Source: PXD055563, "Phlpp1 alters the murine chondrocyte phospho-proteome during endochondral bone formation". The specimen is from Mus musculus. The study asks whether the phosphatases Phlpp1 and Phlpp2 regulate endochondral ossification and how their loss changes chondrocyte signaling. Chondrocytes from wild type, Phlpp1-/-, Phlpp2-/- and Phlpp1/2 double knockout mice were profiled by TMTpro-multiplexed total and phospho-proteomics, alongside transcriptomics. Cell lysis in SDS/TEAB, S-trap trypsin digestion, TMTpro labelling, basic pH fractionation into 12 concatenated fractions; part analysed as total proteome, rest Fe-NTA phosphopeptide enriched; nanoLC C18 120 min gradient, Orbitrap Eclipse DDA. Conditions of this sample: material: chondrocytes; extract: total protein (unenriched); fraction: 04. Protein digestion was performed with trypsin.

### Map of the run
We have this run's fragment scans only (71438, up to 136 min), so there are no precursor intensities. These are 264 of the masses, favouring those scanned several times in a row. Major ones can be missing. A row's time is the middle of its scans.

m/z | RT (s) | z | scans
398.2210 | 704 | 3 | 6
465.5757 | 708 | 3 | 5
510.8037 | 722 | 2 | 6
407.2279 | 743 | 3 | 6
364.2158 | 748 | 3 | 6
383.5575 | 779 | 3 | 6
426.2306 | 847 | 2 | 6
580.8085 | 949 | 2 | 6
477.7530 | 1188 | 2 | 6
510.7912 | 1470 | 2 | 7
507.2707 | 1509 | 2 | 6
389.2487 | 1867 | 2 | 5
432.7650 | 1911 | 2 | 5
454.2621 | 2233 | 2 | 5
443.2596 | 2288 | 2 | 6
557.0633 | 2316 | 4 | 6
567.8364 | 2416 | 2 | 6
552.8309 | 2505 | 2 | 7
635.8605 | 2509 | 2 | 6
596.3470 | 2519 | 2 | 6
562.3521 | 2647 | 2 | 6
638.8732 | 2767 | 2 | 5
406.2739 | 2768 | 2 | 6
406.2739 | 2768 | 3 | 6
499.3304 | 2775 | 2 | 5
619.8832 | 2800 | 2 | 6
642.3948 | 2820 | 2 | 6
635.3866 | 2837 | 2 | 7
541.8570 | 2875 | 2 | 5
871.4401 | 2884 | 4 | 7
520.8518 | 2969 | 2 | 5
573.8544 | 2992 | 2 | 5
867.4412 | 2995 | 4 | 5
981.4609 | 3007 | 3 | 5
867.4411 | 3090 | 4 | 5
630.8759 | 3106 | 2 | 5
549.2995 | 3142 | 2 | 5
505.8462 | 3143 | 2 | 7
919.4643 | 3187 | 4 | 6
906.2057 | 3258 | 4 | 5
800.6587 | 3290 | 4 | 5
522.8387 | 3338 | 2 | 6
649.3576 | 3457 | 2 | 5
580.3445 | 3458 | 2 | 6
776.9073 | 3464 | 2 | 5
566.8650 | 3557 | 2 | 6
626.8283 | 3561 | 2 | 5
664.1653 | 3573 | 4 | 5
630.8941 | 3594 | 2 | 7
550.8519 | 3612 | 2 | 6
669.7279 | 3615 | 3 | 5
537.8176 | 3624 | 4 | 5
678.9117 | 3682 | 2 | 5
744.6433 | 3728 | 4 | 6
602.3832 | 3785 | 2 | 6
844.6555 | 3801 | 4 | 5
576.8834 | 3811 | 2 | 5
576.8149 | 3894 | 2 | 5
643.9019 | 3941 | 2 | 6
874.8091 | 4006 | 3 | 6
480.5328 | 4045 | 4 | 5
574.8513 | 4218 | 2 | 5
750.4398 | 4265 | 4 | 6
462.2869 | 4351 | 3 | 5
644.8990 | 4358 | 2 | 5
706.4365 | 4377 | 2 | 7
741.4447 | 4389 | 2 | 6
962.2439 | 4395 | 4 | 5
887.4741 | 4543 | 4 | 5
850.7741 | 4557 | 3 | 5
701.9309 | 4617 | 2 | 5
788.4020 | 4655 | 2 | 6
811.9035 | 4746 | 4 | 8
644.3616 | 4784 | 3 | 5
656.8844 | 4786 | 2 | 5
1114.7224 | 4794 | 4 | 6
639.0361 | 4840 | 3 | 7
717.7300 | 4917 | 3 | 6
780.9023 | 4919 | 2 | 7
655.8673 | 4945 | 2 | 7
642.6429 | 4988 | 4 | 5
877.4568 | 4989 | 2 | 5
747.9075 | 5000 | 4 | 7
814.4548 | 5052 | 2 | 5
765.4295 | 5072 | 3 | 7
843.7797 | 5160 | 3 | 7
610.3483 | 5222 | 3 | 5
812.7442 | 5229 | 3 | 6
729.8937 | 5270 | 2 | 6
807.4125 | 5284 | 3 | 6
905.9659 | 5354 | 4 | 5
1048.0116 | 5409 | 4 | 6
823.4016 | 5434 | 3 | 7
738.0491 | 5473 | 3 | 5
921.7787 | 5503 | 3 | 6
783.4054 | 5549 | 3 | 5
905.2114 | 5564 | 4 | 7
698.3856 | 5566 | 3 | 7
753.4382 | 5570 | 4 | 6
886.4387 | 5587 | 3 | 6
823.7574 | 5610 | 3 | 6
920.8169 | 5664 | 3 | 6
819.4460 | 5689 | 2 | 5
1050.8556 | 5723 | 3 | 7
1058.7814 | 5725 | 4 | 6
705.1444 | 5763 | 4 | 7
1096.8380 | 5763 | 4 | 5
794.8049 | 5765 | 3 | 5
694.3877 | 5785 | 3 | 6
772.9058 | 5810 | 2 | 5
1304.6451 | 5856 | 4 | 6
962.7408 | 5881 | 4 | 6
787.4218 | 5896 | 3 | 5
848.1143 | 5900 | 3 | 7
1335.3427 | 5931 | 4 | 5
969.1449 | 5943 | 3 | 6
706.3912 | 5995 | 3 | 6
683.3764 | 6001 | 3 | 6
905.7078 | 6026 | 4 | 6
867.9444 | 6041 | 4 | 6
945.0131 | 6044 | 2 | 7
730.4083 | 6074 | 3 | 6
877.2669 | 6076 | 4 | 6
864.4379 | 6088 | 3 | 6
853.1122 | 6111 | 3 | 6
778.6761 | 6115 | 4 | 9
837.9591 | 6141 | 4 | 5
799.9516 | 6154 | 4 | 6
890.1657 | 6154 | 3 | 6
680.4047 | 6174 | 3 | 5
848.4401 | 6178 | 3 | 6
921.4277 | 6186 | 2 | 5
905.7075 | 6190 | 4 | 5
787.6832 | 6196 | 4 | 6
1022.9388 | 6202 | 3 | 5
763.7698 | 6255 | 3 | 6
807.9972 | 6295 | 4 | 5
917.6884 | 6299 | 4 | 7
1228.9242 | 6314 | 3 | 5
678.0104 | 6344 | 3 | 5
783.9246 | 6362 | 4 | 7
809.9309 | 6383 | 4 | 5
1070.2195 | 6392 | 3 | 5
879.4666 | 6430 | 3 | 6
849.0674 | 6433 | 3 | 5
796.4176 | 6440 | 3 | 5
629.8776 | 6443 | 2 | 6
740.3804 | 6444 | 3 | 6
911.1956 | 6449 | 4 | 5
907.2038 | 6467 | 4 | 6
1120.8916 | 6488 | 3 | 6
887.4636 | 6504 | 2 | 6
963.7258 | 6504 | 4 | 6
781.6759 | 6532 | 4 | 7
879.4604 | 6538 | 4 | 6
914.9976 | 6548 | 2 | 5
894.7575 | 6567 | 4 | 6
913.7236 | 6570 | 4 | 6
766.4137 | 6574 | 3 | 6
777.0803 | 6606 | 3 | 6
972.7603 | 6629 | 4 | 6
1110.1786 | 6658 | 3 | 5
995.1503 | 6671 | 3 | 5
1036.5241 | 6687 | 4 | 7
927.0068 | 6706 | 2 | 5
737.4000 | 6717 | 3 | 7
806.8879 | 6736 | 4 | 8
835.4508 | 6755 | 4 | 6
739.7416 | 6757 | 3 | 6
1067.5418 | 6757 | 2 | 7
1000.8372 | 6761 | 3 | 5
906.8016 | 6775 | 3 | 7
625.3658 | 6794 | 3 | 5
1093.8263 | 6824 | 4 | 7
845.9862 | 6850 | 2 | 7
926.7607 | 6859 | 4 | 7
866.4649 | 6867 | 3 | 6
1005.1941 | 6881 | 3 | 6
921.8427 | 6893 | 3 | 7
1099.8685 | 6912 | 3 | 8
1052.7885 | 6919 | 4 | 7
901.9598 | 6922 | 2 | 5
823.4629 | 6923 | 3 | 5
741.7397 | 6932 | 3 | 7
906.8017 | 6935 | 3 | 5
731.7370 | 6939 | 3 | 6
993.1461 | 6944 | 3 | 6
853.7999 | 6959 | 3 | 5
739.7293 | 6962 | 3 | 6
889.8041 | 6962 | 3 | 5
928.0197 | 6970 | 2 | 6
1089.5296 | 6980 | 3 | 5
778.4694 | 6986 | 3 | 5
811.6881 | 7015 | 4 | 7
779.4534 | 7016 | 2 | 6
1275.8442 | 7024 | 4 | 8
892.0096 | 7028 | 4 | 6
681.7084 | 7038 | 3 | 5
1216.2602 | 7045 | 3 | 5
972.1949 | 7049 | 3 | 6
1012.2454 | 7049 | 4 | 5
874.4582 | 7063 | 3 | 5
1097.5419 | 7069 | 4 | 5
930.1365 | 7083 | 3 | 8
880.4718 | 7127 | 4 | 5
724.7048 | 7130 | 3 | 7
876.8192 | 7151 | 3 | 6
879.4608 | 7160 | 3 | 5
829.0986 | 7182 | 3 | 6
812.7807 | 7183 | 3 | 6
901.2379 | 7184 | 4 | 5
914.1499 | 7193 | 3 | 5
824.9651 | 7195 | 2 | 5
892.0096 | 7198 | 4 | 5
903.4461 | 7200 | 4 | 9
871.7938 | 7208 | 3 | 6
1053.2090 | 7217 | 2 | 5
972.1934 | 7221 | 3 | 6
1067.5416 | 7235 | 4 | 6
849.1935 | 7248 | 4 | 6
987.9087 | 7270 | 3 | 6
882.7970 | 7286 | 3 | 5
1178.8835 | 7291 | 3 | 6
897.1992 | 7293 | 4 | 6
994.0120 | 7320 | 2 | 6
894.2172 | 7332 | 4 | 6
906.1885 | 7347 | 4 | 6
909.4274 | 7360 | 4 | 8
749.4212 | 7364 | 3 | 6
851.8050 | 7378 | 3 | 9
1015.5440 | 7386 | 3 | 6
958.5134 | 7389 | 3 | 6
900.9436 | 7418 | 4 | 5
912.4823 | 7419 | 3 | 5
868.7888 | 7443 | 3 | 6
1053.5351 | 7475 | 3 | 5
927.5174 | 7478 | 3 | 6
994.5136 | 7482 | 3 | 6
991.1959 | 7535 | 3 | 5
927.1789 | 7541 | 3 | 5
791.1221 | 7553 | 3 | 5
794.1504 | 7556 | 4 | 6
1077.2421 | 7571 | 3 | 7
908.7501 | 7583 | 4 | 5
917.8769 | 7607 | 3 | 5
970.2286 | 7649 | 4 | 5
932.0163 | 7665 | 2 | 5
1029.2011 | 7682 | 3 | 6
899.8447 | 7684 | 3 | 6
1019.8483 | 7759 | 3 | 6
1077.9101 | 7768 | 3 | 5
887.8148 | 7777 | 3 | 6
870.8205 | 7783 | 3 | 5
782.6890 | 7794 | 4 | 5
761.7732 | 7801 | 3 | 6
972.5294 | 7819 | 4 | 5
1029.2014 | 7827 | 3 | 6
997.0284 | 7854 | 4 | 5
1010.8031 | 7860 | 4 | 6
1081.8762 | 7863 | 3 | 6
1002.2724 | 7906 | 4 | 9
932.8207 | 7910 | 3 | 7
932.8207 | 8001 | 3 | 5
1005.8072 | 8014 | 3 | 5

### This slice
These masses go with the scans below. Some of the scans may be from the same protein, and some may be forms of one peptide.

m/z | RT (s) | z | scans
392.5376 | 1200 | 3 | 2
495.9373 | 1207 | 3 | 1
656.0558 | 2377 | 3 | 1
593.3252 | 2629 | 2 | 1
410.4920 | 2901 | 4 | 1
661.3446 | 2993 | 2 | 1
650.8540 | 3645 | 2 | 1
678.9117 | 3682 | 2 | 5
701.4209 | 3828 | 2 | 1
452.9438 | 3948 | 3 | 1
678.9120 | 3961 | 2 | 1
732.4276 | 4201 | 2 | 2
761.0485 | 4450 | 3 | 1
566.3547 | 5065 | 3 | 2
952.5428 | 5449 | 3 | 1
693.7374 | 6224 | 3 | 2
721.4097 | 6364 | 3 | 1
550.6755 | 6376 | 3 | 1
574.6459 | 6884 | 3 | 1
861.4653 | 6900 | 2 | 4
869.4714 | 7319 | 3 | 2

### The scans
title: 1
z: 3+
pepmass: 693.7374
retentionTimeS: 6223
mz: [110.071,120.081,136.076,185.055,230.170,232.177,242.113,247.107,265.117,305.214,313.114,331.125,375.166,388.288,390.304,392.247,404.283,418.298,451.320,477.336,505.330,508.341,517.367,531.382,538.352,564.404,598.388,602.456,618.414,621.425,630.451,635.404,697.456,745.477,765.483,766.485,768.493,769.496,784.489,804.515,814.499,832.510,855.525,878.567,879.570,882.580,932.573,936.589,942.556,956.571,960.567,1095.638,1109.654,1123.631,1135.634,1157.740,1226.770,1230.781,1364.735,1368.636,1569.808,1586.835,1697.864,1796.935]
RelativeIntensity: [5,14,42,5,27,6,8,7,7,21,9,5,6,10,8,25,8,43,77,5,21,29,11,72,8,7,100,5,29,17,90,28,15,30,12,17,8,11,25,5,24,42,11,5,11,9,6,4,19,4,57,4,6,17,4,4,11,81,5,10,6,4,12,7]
Rank 1: [+304.2071]-ILVN[+0.9840]SQYTASVFK[+304.2071]
Match confidence: near certain
Protein: Alpha-1,3/1,6-mannosyltransferase ALG2 (Alg2, Q9DBE8)
Fragment assignments: 120.081 -> F immonium; 136.076 -> Y immonium; 247.107 -> internal-YT-H2O; 265.117 -> internal-YT; 305.214 -> intact tag; 313.114 -> internal-N[+0.9840]SQ-H2O; 331.125 -> internal-N[+0.9840]SQ; 390.304 -> a1; 418.298 -> b1; 451.320 -> y1; 531.382 -> b2; 598.388 -> y2; 602.456 -> a3; 630.451 -> b3; 697.456 -> y3; 745.477 -> b4; 766.485 -> y4-H2O; 784.489 -> y4; 804.515 -> a5; 814.499 -> b5-H2O; 832.510 -> b5; 855.525 -> y5; 932.573 -> a6; 942.556 -> b6-H2O; 956.571 -> y6; 960.567 -> b6; 1095.638 -> a7; 1123.631 -> b7; 1364.735 -> b10-H2O

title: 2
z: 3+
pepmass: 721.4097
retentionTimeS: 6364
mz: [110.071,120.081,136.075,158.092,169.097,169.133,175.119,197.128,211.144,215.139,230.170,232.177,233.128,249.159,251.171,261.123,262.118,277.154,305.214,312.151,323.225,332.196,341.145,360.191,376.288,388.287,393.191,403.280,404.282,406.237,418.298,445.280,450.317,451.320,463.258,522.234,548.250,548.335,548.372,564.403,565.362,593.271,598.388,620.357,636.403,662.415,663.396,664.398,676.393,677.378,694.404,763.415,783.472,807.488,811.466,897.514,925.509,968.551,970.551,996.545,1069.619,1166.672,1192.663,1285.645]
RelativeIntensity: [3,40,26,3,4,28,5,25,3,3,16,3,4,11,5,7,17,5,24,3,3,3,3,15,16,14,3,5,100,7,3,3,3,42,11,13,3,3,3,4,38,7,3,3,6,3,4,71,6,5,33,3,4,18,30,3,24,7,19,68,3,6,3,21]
Rank 1: [+304.2071]-VPYFNAPVYLENK[+304.2071]
Match confidence: near certain
Protein: H/ACA ribonucleoprotein complex subunit 1 (Gar1, Q9CY66)
Fragment assignments: 120.081 -> F immonium; 136.075 -> Y immonium; 169.097 -> internal-AP; 169.133 -> internal-PV-CO; 197.128 -> internal-PV; 233.128 -> internal-PY-CO; 249.159 -> internal-YL-CO; 261.123 -> internal-PY; 262.118 -> internal-FN; 277.154 -> internal-YL; 305.214 -> intact tag; 360.191 -> internal-PVY; 376.288 -> a1; 404.282 -> b1; 451.320 -> y1; 522.234 -> internal-PYFN; 548.335 -> y2-NH3; 565.362 -> y2; 593.271 -> internal-PYFNA; 636.403 -> a3; 664.398 -> b3; 676.393 -> y3-H2O; 677.378 -> y3-NH3; 694.404 -> y3; 783.472 -> a4; 807.488 -> y4; 811.466 -> b4; 897.514 -> a5; 925.509 -> b5; 968.551 -> a6; 970.551 -> y5; 996.545 -> b6; 1069.619 -> y6; 1166.672 -> y7; 1192.663 -> b8

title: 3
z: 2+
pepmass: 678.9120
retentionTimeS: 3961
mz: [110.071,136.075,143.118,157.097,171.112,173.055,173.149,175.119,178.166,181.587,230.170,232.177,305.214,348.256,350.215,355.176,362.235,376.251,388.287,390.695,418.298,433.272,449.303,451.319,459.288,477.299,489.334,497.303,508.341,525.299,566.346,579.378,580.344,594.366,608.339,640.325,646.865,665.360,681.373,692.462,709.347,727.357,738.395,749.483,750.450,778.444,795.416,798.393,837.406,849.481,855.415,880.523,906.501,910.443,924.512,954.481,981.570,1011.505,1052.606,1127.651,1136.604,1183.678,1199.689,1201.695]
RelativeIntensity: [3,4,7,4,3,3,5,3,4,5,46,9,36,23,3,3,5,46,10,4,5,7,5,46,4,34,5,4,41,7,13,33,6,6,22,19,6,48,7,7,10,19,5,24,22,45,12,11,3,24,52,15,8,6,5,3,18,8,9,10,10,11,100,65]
Rank 1: [+304.2071]-ATMGLAGK[+304.2071]
Match confidence: near certain
Protein: Alpha-1,3/1,6-mannosyltransferase ALG2 (Alg2, Q9DBE8)
Fragment assignments: 143.118 -> internal-GL-CO; 171.112 -> internal-GL; 305.214 -> intact tag; 348.256 -> a1; 376.251 -> b1; 449.303 -> a2; 451.319 -> y1; 459.288 -> b2-H2O; 477.299 -> b2; 508.341 -> y2; 579.378 -> y3; 580.344 -> a3; 608.339 -> b3; 665.360 -> b4; 692.462 -> y4; 749.483 -> y5; 750.450 -> a5; 778.444 -> b5; 849.481 -> b6; 880.523 -> y6; 906.501 -> b7; 981.570 -> y7

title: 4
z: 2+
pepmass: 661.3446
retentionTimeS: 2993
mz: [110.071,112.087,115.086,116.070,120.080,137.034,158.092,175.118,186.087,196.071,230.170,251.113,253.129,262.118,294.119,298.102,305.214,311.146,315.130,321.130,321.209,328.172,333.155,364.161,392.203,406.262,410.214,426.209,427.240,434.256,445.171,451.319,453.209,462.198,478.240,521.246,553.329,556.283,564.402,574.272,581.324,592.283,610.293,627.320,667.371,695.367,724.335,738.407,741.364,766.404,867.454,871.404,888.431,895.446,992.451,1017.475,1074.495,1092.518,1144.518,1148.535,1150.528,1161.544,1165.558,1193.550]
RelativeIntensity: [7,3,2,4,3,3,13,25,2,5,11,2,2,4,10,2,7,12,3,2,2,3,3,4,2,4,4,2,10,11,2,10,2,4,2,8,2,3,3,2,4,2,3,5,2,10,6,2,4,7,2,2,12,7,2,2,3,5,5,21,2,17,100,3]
Rank 1: [+304.2071]-EFNAEVH[+15.9949]R
Match confidence: very likely
Protein: Large ribosomal subunit protein uL18 (Rpl5, P47962)
Fragment assignments: 110.071 -> H immonium; 112.087 -> R-NH3 immonium; 120.080 -> F immonium; 158.092 -> y1-NH3; 175.118 -> y1; 305.214 -> intact tag; 311.146 -> y2-NH3; 315.130 -> internal-NAE; 328.172 -> y2; 333.155 -> internal-FNA; 406.262 -> a1; 410.214 -> y3-NH3; 427.240 -> y3; 434.256 -> b1; 453.209 -> internal-AEVH[+15.9949]; 462.198 -> internal-FNAE; 553.329 -> a2; 556.283 -> y4; 581.324 -> b2; 610.293 -> y5-NH3; 627.320 -> y5; 667.371 -> a3; 695.367 -> b3; 724.335 -> y6-NH3; 738.407 -> a4; 741.364 -> y6; 766.404 -> b4; 867.454 -> a5; 871.404 -> y7-NH3; 888.431 -> y7; 895.446 -> b5

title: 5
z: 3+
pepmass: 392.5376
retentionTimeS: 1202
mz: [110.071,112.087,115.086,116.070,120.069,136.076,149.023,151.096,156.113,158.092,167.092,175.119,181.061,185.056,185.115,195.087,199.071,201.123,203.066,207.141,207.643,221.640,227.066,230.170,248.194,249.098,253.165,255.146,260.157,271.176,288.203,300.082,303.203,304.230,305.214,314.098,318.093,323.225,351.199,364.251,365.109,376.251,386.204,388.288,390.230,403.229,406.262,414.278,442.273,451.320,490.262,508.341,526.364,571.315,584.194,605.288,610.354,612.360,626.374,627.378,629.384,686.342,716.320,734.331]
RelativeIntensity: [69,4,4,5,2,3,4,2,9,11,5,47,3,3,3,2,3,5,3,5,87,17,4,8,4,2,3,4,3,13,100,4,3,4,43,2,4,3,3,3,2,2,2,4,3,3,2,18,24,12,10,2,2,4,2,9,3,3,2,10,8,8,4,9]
Rank 1: [+304.2071]-HEDSDIR
Match confidence: near certain
Protein: Beta-glucuronidase (Gusb, P12265)
Fragment assignments: 110.071 -> H immonium; 112.087 -> R-NH3 immonium; 158.092 -> y1-NH3; 175.119 -> y1; 185.056 -> internal-DS-H2O; 203.066 -> internal-DS; 221.640 -> b1++; 271.176 -> y2-NH3; 288.203 -> y2; 300.082 -> internal-DSD-H2O; 305.214 -> intact tag; 318.093 -> internal-DSD; 386.204 -> y3-NH3; 403.229 -> y3; 414.278 -> a1; 442.273 -> b1; 490.262 -> y4; 571.315 -> b2; 605.288 -> y5; 686.342 -> b3; 716.320 -> y6-H2O; 734.331 -> y6

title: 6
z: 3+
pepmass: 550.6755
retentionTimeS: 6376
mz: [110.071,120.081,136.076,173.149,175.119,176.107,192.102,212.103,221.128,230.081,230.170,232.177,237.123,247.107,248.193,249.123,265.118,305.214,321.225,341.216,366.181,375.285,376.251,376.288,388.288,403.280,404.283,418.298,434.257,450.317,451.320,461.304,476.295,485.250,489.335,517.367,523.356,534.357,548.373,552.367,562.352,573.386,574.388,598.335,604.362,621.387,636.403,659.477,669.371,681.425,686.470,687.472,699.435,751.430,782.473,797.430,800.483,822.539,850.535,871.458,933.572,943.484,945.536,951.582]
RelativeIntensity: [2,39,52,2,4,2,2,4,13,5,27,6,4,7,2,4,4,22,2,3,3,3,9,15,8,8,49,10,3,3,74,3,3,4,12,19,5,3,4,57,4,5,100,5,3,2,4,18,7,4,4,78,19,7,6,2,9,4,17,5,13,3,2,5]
Rank 1: [+304.2071]-VLGIYTFTK[+304.2071]
Match confidence: near certain
Protein: E3 ubiquitin-protein ligase UBR4 (Ubr4, A2AN08)
Fragment assignments: 120.081 -> F immonium; 136.076 -> Y immonium; 221.128 -> internal-TF-CO; 237.123 -> internal-YT-CO; 247.107 -> internal-YT-H2O; 249.123 -> internal-TF; 265.118 -> internal-YT; 305.214 -> intact tag; 341.216 -> y3-H2O++; 376.288 -> a1; 404.283 -> b1; 451.320 -> y1; 517.367 -> b2; 534.357 -> y2-H2O; 552.367 -> y2; 574.388 -> b3; 659.477 -> a4; 681.425 -> y3-H2O; 687.472 -> b4; 699.435 -> y3; 782.473 -> y4-H2O; 800.483 -> y4; 822.539 -> a5; 850.535 -> b5; 933.572 -> b6-H2O; 945.536 -> y5-H2O; 951.582 -> b6

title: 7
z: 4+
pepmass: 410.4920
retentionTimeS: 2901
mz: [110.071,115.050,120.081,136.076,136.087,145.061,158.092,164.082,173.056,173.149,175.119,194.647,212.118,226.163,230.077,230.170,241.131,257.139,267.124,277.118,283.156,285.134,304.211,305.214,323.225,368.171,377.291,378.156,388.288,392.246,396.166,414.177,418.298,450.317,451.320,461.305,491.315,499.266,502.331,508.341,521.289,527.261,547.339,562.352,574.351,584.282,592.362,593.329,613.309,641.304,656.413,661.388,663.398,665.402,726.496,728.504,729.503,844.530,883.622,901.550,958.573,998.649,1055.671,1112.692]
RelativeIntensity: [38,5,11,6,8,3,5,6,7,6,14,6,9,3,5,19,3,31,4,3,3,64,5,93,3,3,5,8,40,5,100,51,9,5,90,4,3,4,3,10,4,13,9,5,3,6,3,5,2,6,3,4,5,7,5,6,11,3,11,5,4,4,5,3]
Rank 1: HFELGGDK[+304.2071]K[+304.2071]
Match confidence: near certain
Protein: Large ribosomal subunit protein eL42 (Rpl36a, P83882)
Fragment assignments: 110.071 -> H immonium; 115.050 -> internal-GG; 120.081 -> F immonium; 145.061 -> internal-GD-CO; 173.056 -> internal-GD; 226.163 -> y1++; 230.077 -> internal-GGD; 257.139 -> a2; 267.124 -> b2-H2O; 277.118 -> internal-FE; 285.134 -> b2; 305.214 -> intact tag; 396.166 -> b3-H2O; 414.177 -> b3; 451.320 -> y1; 491.315 -> y3-NH3++; 499.266 -> a4; 527.261 -> b4; 584.282 -> b5; 613.309 -> a6; 641.304 -> b6; 883.622 -> y2; 998.649 -> y3; 1055.671 -> y4; 1112.692 -> y5

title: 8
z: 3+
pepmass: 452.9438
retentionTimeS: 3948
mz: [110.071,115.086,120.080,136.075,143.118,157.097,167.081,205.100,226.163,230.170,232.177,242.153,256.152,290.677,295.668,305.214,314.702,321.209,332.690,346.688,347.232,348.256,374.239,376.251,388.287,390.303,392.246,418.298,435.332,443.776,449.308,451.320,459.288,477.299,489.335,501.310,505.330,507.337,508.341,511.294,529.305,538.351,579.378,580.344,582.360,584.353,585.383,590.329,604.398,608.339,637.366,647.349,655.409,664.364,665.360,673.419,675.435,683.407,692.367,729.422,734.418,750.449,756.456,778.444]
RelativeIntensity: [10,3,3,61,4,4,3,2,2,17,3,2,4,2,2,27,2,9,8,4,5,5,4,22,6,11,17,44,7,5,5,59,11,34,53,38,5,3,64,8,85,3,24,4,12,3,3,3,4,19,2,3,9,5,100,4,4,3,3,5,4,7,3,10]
Same neutral mass as scan 3, at another charge and at about the same time. Recurring here: that scan's b1, b2, b3, b4, b5, y1, y2 and y3.
Rank 1: [+304.2071]-ATMGLAGK[+304.2071]
Match confidence: near certain
Protein: Alpha-1,3/1,6-mannosyltransferase ALG2 (Alg2, Q9DBE8)
Fragment assignments: 226.163 -> y1++; 305.214 -> intact tag; 348.256 -> a1; 376.251 -> b1; 449.308 -> a2; 451.320 -> y1; 459.288 -> b2-H2O; 477.299 -> b2; 508.341 -> y2; 579.378 -> y3; 580.344 -> a3; 590.329 -> b3-H2O; 608.339 -> b3; 637.366 -> a4; 647.349 -> b4-H2O; 665.360 -> b4; 675.435 -> y4-NH3; 750.449 -> a5; 778.444 -> b5

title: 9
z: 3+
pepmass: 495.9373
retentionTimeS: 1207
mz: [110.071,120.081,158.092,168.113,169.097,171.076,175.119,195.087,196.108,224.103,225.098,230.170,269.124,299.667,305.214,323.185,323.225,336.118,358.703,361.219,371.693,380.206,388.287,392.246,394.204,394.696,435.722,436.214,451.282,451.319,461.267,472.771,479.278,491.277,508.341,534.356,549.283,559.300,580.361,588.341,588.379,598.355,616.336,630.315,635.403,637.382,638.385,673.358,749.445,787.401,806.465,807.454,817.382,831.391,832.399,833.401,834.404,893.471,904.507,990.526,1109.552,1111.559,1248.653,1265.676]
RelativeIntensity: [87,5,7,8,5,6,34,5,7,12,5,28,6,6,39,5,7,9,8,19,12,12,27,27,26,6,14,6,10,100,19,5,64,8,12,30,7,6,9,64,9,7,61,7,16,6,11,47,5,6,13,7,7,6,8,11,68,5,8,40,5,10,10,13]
Rank 1: [+304.2071]-SSHGNTM[+15.9949]K[+304.2071]
Match confidence: near certain
Protein: 5'-nucleotidase domain-containing protein 3 (Nt5dc3, Q3UHB1)
Fragment assignments: 110.071 -> H immonium; 195.087 -> internal-HG; 225.098 -> internal-SH; 299.667 -> b3-H2O++; 305.214 -> intact tag; 392.246 -> b1; 394.204 -> b5++; 435.722 -> b6-H2O++; 436.214 -> b6-NH3++; 451.282 -> a2; 451.319 -> y1; 461.267 -> b2-H2O; 479.278 -> b2; 534.356 -> y2-CH4SO; 588.341 -> a3; 598.355 -> y2; 616.336 -> b3; 635.403 -> y3-CH4SO; 673.358 -> b4; 749.445 -> y4-CH4SO; 787.401 -> b5; 806.465 -> y5-CH4SO

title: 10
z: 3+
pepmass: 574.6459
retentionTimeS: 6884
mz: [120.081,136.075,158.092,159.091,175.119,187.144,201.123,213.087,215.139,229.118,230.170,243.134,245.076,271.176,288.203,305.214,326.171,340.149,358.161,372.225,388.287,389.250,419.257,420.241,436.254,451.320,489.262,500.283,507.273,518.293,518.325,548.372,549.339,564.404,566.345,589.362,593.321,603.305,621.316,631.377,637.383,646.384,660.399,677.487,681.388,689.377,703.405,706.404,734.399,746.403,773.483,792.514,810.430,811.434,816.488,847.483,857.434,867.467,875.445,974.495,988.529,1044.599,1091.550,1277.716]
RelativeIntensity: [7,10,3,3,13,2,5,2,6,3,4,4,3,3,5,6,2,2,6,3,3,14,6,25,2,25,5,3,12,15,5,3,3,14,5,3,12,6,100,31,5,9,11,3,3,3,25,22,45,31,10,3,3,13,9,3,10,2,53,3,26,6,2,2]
Rank 1: [+304.2071]-N[+0.9840]SNILEDLETLR
Match confidence: very likely
Protein: Coatomer subunit delta (Arcn1, Q5XJY5)
Fragment assignments: 158.092 -> y1-NH3; 175.119 -> y1; 187.144 -> internal-TL-CO; 201.123 -> internal-DL-CO; 215.139 -> internal-TL; 229.118 -> internal-DL; 243.134 -> internal-LE; 245.076 -> internal-ED; 271.176 -> y2-NH3; 288.203 -> y2; 305.214 -> intact tag; 340.149 -> internal-LED-H2O; 358.161 -> internal-LED; 372.225 -> y3-NH3; 389.250 -> y3; 420.241 -> b1; 489.262 -> b2-H2O; 500.283 -> y4-H2O; 507.273 -> b2; 518.293 -> y4; 593.321 -> a3; 603.305 -> b3-H2O; 621.316 -> b3; 631.377 -> y5; 706.404 -> a4; 734.399 -> b4; 746.403 -> y6; 847.483 -> b5; 857.434 -> y7-H2O; 875.445 -> y7; 988.529 -> y8; 1091.550 -> b7

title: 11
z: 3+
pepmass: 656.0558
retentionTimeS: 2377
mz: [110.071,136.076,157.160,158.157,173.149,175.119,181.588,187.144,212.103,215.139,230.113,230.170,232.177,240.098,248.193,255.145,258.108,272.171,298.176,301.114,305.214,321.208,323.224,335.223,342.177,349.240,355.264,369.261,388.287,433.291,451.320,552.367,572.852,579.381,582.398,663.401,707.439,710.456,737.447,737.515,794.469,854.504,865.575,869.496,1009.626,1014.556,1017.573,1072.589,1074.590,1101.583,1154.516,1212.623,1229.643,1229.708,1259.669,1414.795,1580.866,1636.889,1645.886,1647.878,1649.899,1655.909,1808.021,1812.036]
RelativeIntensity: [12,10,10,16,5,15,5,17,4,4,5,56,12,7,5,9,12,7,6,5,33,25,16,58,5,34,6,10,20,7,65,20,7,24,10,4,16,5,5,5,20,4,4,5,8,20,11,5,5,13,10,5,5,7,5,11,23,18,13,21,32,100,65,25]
Rank 1: [+304.2071]-K[+304.2071]QSGYGGQTK[+304.2071]
Match confidence: near certain
Protein: Large ribosomal subunit protein eL42 (Rpl36a, P83882)
Fragment assignments: 136.076 -> Y immonium; 305.214 -> intact tag; 369.261 -> b1++; 433.291 -> b2++; 451.320 -> y1; 552.367 -> y2; 663.401 -> y3-NH3; 737.447 -> y4; 737.515 -> b1; 794.469 -> y5; 865.575 -> b2; 1009.626 -> b4; 1014.556 -> y7; 1101.583 -> y8; 1212.623 -> y9-NH3; 1229.643 -> y9; 1229.708 -> b6; 1414.795 -> b8

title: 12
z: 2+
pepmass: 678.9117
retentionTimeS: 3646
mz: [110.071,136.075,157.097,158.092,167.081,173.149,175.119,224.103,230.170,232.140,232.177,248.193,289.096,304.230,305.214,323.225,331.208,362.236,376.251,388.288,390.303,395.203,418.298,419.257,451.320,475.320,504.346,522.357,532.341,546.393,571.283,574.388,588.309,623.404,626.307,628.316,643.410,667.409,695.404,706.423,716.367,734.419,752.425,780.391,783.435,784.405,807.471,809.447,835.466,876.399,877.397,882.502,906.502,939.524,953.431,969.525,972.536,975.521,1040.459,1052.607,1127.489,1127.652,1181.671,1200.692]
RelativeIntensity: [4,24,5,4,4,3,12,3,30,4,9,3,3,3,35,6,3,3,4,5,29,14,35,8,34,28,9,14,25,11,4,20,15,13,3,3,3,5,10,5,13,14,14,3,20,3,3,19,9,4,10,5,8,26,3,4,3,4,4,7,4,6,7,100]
Rank 1: [+304.2071]-IGVC[+57.0215]TAK[+304.2071]
Match confidence: near certain
Protein: CCN family member 2 (Ccn2, P29268)
Fragment assignments: 305.214 -> intact tag; 390.303 -> a1; 418.298 -> b1; 451.320 -> y1; 475.320 -> b2; 504.346 -> y2-H2O; 522.357 -> y2; 546.393 -> a3; 574.388 -> b3; 623.404 -> y3; 706.423 -> a4; 734.419 -> b4; 783.435 -> y4; 807.471 -> a5; 835.466 -> b5; 882.502 -> y5; 906.502 -> b6; 939.524 -> y6

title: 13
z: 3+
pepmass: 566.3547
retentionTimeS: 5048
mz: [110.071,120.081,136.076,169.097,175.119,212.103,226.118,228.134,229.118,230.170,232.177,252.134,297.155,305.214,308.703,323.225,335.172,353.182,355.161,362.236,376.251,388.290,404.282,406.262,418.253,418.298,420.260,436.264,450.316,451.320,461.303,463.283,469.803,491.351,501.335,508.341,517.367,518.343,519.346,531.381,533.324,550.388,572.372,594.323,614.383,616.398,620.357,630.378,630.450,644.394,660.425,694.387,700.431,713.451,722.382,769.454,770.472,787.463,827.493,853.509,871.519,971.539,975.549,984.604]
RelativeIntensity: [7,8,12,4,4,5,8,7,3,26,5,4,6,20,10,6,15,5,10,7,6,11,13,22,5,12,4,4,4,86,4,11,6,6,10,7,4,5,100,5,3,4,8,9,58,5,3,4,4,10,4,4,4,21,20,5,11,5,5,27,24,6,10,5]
Rank 1: [+304.2071]-TLPPGTIVYK[+304.2071]
Match confidence: near certain
Protein: Beta-glucuronidase (Gusb, P12265)
Fragment assignments: 136.076 -> Y immonium; 252.134 -> internal-PPG; 305.214 -> intact tag; 353.182 -> internal-PPGT; 406.262 -> b1; 451.320 -> y1; 491.351 -> a2; 501.335 -> b2-H2O; 519.346 -> b2; 614.383 -> y2; 616.398 -> b3; 713.451 -> b4; 770.472 -> b5; 853.509 -> b6-H2O; 871.519 -> b6; 984.604 -> b7

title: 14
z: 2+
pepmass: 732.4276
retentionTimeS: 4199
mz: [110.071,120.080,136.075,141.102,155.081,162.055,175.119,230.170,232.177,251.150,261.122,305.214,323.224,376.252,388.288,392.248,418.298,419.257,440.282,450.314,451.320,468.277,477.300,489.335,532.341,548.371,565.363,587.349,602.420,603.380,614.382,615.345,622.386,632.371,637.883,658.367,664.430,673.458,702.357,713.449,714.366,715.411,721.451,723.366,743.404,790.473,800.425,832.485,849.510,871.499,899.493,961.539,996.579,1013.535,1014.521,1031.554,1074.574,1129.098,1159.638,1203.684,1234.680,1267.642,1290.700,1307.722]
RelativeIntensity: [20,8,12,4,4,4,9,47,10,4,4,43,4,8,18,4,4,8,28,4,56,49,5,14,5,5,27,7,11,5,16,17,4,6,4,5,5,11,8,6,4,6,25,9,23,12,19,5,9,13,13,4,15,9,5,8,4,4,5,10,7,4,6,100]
Rank 1: [+304.2071]-YFQGVNK[+304.2071]
Match confidence: near certain
Protein: Beta-glucuronidase (Gusb, P12265)
Fragment assignments: 120.080 -> F immonium; 136.075 -> Y immonium; 305.214 -> intact tag; 440.282 -> a1; 451.320 -> y1; 468.277 -> b1; 565.363 -> y2; 587.349 -> a2; 615.345 -> b2; 664.430 -> y3; 715.411 -> a3; 721.451 -> y4; 743.404 -> b3; 800.425 -> b4; 832.485 -> y5-NH3; 849.510 -> y5; 871.499 -> a5; 899.493 -> b5; 996.579 -> y6; 1013.535 -> b6

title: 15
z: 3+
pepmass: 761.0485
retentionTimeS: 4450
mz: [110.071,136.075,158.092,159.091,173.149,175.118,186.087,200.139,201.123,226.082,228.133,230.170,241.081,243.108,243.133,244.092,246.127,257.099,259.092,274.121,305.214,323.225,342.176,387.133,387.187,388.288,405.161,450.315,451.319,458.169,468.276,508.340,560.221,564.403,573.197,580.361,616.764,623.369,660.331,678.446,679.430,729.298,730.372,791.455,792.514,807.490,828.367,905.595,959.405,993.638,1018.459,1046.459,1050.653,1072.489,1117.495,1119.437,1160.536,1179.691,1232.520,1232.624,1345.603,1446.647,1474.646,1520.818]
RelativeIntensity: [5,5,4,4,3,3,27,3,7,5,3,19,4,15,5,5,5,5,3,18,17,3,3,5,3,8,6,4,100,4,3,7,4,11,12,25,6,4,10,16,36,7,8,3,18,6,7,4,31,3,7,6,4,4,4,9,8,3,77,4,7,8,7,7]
Rank 1: LC[+57.0215]MVRPC[+57.0215]EADLEENIK[+304.2071]
Match confidence: near certain
Protein: CCN family member 2 (Ccn2, P29268)
Fragment assignments: 200.139 -> internal-NI-CO; 226.082 -> internal-EN-H2O; 228.133 -> internal-NI; 241.081 -> internal-EE-H2O; 243.133 -> internal-LE; 244.092 -> internal-EN; 246.127 -> a2; 259.092 -> internal-EE; 274.121 -> b2; 305.214 -> intact tag; 387.133 -> internal-PC[+57.0215]E; 405.161 -> b3; 451.319 -> y1; 458.169 -> internal-PC[+57.0215]EA; 564.403 -> y2; 573.197 -> internal-PC[+57.0215]EAD; 616.764 -> b10++; 660.331 -> b5; 678.446 -> y3; 807.490 -> y4; 1018.459 -> a8; 1046.459 -> b8; 1117.495 -> b9; 1232.520 -> b10; 1345.603 -> b11; 1446.647 -> a12; 1474.646 -> b12

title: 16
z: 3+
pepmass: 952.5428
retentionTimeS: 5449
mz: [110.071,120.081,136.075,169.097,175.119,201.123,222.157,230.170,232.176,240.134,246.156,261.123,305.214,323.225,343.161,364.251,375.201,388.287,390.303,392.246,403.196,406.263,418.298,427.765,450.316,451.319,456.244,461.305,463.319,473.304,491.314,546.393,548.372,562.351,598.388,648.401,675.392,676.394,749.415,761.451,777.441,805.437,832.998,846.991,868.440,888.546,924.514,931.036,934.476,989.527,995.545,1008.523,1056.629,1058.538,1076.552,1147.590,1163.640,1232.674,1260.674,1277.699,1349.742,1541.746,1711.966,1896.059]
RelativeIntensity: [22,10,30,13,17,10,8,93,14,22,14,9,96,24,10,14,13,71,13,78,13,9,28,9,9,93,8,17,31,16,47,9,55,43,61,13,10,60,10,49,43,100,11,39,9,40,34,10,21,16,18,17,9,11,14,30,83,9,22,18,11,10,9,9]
Rank 1: [+304.2071]-SVANEPSSALK[+304.2071]PAAYYFK[+304.2071]
Match confidence: near certain
Protein: Beta-glucuronidase (Gusb, P12265)
Fragment assignments: 120.081 -> F immonium; 136.075 -> Y immonium; 169.097 -> internal-PA; 240.134 -> internal-PAA; 305.214 -> intact tag; 343.161 -> internal-PSSA; 364.251 -> a1; 392.246 -> b1; 403.196 -> internal-PAAY; 451.319 -> y1; 456.244 -> internal-PSSAL; 463.319 -> a2; 473.304 -> b2-H2O; 491.314 -> b2; 546.393 -> internal-LK[+304.2071]; 562.351 -> b3; 598.388 -> y2; 648.401 -> a4; 676.394 -> b4; 761.451 -> y3; 777.441 -> a5; 805.437 -> b5; 846.991 -> b11++; 888.546 -> internal-PSSALK[+304.2071]; 924.514 -> y4; 931.036 -> b13++; 989.527 -> b7; 995.545 -> y5; 1058.538 -> b8-H2O; 1076.552 -> b8; 1147.590 -> b9; 1163.640 -> y7; 1232.674 -> a10; 1260.674 -> b10

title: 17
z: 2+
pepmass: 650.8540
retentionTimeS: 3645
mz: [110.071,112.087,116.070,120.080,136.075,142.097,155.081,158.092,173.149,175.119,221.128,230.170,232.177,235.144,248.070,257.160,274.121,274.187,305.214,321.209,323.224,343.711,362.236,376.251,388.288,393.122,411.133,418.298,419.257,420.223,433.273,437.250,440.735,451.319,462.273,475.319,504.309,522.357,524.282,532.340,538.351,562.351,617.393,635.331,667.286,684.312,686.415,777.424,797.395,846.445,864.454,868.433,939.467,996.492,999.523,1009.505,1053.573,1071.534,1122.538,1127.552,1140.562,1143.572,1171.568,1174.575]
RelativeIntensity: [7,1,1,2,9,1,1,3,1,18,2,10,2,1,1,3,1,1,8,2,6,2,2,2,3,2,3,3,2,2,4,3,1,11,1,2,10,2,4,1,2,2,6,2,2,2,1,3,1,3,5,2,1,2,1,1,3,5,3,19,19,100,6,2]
Rank 1: [+304.2071]-GAAIC[+57.0215]SYVR
Match confidence: near certain
Protein: Alpha-1,3/1,6-mannosyltransferase ALG2 (Alg2, Q9DBE8)
Fragment assignments: 112.087 -> R-NH3 immonium; 136.075 -> Y immonium; 158.092 -> y1-NH3; 175.119 -> y1; 257.160 -> y2-NH3; 274.187 -> y2; 305.214 -> intact tag; 362.236 -> b1; 393.122 -> internal-C[+57.0215]SY-H2O; 411.133 -> internal-C[+57.0215]SY; 420.223 -> y3-NH3; 433.273 -> b2; 437.250 -> y3; 504.309 -> b3; 524.282 -> y4; 617.393 -> b4; 667.286 -> y5-NH3; 684.312 -> y5; 777.424 -> b5; 797.395 -> y6; 846.445 -> b6-H2O; 864.454 -> b6; 868.433 -> y7; 939.467 -> y8; 1009.505 -> b7-H2O

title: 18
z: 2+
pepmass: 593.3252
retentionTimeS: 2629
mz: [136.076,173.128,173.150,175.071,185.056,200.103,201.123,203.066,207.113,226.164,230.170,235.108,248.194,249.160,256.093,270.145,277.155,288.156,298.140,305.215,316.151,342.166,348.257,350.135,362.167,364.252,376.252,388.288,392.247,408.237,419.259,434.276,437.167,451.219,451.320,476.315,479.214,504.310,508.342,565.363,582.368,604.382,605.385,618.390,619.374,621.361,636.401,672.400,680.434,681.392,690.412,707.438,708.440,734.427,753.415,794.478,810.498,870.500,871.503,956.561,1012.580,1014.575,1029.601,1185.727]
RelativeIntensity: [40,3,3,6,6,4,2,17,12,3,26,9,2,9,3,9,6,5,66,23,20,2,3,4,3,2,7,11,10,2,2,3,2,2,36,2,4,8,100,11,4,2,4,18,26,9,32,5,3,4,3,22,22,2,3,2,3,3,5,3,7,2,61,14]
Rank 1: DSLYAQGK[+304.2071]
Match confidence: near certain
Protein: Large ribosomal subunit protein eL42 (Rpl36a, P83882)
Fragment assignments: 136.076 -> Y immonium; 173.128 -> internal-SL-CO; 175.071 -> a2; 185.056 -> b2-H2O; 200.103 -> internal-AQ; 201.123 -> internal-SL; 203.066 -> b2; 207.113 -> internal-YA-CO; 235.108 -> internal-YA; 249.160 -> internal-LY-CO; 277.155 -> internal-LY; 288.156 -> a3; 298.140 -> b3-H2O; 305.215 -> intact tag; 316.151 -> b3; 451.219 -> a4; 451.320 -> y1; 479.214 -> b4; 508.342 -> y2; 618.390 -> y3-H2O; 619.374 -> y3-NH3; 636.401 -> y3; 690.412 -> y4-NH3; 707.438 -> y4; 870.500 -> y5

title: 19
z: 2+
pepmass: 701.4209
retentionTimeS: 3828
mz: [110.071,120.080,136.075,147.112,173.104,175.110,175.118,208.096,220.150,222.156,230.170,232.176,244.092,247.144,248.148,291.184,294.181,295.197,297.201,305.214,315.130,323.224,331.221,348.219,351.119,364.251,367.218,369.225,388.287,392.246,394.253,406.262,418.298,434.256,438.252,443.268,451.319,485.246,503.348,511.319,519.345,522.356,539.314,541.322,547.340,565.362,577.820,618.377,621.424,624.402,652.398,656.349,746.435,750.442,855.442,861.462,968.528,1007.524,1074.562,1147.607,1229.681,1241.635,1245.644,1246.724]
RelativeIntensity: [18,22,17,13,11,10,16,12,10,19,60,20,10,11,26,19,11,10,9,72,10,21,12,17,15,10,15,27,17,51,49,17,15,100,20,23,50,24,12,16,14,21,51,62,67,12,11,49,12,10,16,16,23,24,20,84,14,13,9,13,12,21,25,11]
Rank 1: [+304.2071]-SFIGQNK[+304.2071]
Match confidence: near certain
Protein: RUN and FYVE domain-containing protein 1 (Rufy1, Q8BIJ7)
Fragment assignments: 120.080 -> F immonium; 305.214 -> intact tag; 364.251 -> a1; 392.246 -> b1; 451.319 -> y1; 511.319 -> a2; 539.314 -> b2; 565.362 -> y2; 624.402 -> a3; 652.398 -> b3; 750.442 -> y4

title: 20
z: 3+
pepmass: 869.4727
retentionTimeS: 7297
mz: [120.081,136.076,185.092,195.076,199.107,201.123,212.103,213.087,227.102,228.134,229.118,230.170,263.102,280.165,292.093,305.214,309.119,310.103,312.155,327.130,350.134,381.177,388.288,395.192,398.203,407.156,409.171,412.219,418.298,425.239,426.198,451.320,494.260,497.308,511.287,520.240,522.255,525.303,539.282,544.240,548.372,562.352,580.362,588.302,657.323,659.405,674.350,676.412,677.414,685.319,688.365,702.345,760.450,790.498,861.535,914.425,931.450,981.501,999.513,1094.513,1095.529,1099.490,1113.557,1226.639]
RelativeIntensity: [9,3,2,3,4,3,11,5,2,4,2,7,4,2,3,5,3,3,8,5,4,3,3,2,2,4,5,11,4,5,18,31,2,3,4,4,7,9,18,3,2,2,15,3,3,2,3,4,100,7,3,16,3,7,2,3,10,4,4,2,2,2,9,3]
Rank 1: NPDVLYPSLNIGSFDLAIPEK[+304.2071]
Match confidence: near certain
Protein: Alpha-1,3/1,6-mannosyltransferase ALG2 (Alg2, Q9DBE8)
Fragment assignments: 120.081 -> F immonium; 136.076 -> Y immonium; 185.092 -> internal-PS; 195.076 -> b2-NH3; 199.107 -> internal-PE-CO; 201.123 -> internal-SL; 212.103 -> b2; 213.087 -> internal-PD; 227.102 -> internal-PE; 228.134 -> internal-LN; 229.118 -> internal-DL; 263.102 -> internal-FD; 305.214 -> intact tag; 309.119 -> b3-H2O; 310.103 -> b3-NH3; 312.155 -> internal-PDV; 327.130 -> b3; 350.134 -> internal-SFD; 398.203 -> a4; 407.156 -> internal-GSFD; 409.171 -> b4-NH3; 412.219 -> internal-PSLN; 425.239 -> internal-PDVL; 426.198 -> b4; 451.320 -> y1; 511.287 -> a5; 522.255 -> b5-NH3; 525.303 -> internal-PSLNI; 539.282 -> b5; 562.352 -> y2-H2O; 580.362 -> y2; 588.302 -> internal-PDVLY; 659.405 -> y3-H2O; 674.350 -> a6; 677.414 -> y3; 685.319 -> b6-NH3; 702.345 -> b6; 790.498 -> y4; 861.535 -> y5; 981.501 -> b9-H2O; 999.513 -> b9; 1113.557 -> b10; 1226.639 -> b11

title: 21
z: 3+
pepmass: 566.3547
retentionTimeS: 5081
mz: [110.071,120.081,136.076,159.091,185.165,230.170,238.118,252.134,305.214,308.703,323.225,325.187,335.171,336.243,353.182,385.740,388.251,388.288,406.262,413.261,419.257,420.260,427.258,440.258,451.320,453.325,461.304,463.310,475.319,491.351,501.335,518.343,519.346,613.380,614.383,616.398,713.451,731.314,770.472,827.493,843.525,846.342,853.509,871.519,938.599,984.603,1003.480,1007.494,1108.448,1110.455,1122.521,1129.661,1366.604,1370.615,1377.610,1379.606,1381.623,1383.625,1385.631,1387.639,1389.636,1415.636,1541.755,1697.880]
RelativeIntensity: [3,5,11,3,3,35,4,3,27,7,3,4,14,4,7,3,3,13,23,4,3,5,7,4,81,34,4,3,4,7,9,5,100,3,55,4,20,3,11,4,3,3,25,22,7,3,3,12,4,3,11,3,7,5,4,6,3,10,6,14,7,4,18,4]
Same precursor as scan 13. Recurring here: that scan's b2, b3, b4, b5, b6, b7, y1 and y2.
Rank 1: [+304.2071]-TLPPGTIVYK[+304.2071]
Match confidence: near certain
Protein: Beta-glucuronidase (Gusb, P12265)
Fragment assignments: 136.076 -> Y immonium; 252.134 -> internal-PPG; 305.214 -> intact tag; 353.182 -> internal-PPGT; 406.262 -> b1; 451.320 -> y1; 491.351 -> a2; 501.335 -> b2-H2O; 519.346 -> b2; 614.383 -> y2; 616.398 -> b3; 713.451 -> b4; 770.472 -> b5; 843.525 -> a6; 853.509 -> b6-H2O; 871.519 -> b6; 984.603 -> b7

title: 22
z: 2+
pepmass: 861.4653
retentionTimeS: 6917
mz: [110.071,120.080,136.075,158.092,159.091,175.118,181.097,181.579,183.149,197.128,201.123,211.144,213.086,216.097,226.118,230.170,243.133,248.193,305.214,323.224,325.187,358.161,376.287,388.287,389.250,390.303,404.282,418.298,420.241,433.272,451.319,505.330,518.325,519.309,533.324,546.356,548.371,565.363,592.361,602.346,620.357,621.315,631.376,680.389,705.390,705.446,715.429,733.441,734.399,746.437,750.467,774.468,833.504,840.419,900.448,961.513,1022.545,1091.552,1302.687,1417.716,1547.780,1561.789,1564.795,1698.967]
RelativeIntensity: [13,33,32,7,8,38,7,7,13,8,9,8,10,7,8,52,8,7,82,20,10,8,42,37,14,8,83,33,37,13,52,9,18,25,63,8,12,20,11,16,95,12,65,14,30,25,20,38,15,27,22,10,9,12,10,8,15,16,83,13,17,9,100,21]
The same neutral mass as scan 10, in a different charge state. Shared peaks include that scan's b1, b3, b4, b7, y1, y3 and y5.
Rank 1: [+304.2071]-N[+0.9840]SNILEDLETLR
Match confidence: near certain
Protein: Coatomer subunit delta (Arcn1, Q5XJY5)
Fragment assignments: 158.092 -> y1-NH3; 175.118 -> y1; 305.214 -> intact tag; 389.250 -> y3; 420.241 -> b1; 621.315 -> b3; 631.376 -> y5; 734.399 -> b4; 1091.552 -> b7; 1302.687 -> y11

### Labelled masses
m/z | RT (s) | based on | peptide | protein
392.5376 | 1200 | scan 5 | [+304.2071]-HEDSDIR | Gusb
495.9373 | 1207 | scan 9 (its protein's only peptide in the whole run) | [+304.2071]-SSHGNTM[+15.9949]K[+304.2071] | Nt5dc3 (rests on one peptide)
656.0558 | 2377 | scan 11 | [+304.2071]-K[+304.2071]QSGYGGQTK[+304.2071] | Rpl36a
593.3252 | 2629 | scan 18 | DSLYAQGK[+304.2071] | Rpl36a
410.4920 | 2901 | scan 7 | HFELGGDK[+304.2071]K[+304.2071] | Rpl36a
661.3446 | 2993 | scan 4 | [+304.2071]-EFNAEVH[+15.9949]R | Rpl5
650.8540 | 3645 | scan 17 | [+304.2071]-GAAIC[+57.0215]SYVR | Alg2
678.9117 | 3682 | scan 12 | [+304.2071]-IGVC[+57.0215]TAK[+304.2071] | Ccn2
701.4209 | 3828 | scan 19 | [+304.2071]-SFIGQNK[+304.2071] | Rufy1
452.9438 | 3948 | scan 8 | [+304.2071]-ATMGLAGK[+304.2071] | Alg2
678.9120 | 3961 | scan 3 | [+304.2071]-ATMGLAGK[+304.2071] | Alg2
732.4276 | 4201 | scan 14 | [+304.2071]-YFQGVNK[+304.2071] | Gusb
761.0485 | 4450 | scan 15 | LC[+57.0215]MVRPC[+57.0215]EADLEENIK[+304.2071] | Ccn2
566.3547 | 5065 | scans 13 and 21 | [+304.2071]-TLPPGTIVYK[+304.2071] | Gusb
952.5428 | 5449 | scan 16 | [+304.2071]-SVANEPSSALK[+304.2071]PAAYYFK[+304.2071] | Gusb
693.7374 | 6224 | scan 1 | [+304.2071]-ILVN[+0.9840]SQYTASVFK[+304.2071] | Alg2
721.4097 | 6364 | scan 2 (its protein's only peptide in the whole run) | [+304.2071]-VPYFNAPVYLENK[+304.2071] | Gar1 (rests on one peptide)
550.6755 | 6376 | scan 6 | [+304.2071]-VLGIYTFTK[+304.2071] | Ubr4
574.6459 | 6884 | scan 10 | [+304.2071]-N[+0.9840]SNILEDLETLR | Arcn1
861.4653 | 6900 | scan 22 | [+304.2071]-N[+0.9840]SNILEDLETLR | Arcn1
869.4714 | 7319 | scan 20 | NPDVLYPSLNIGSFDLAIPEK[+304.2071] | Alg2

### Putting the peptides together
- Scans 1, 3, 8, 17 and 20: 4 peptides of Alpha-1,3/1,6-mannosyltransferase ALG2 (Alg2, Q9DBE8). These scans cover residues 85-93, 173-185, 195-215 and 384-391 of its 415 residues.
- Scans 5, 13, 14, 16 and 21: 4 peptides of Beta-glucuronidase (Gusb, P12265). These scans cover residues 179-188, 340-353 and 443-460 of its 648 residues.
- Scans 7, 11 and 18: 3 peptides of Large ribosomal subunit protein eL42 (Rpl36a, P83882). These scans cover residues 31-38, 44-53 and 90-98 of its 106 residues.
- Scans 12 and 15: 2 peptides of CCN family member 2 (Ccn2, P29268). These scans cover residues 91-97 and 235-250 of its 348 residues.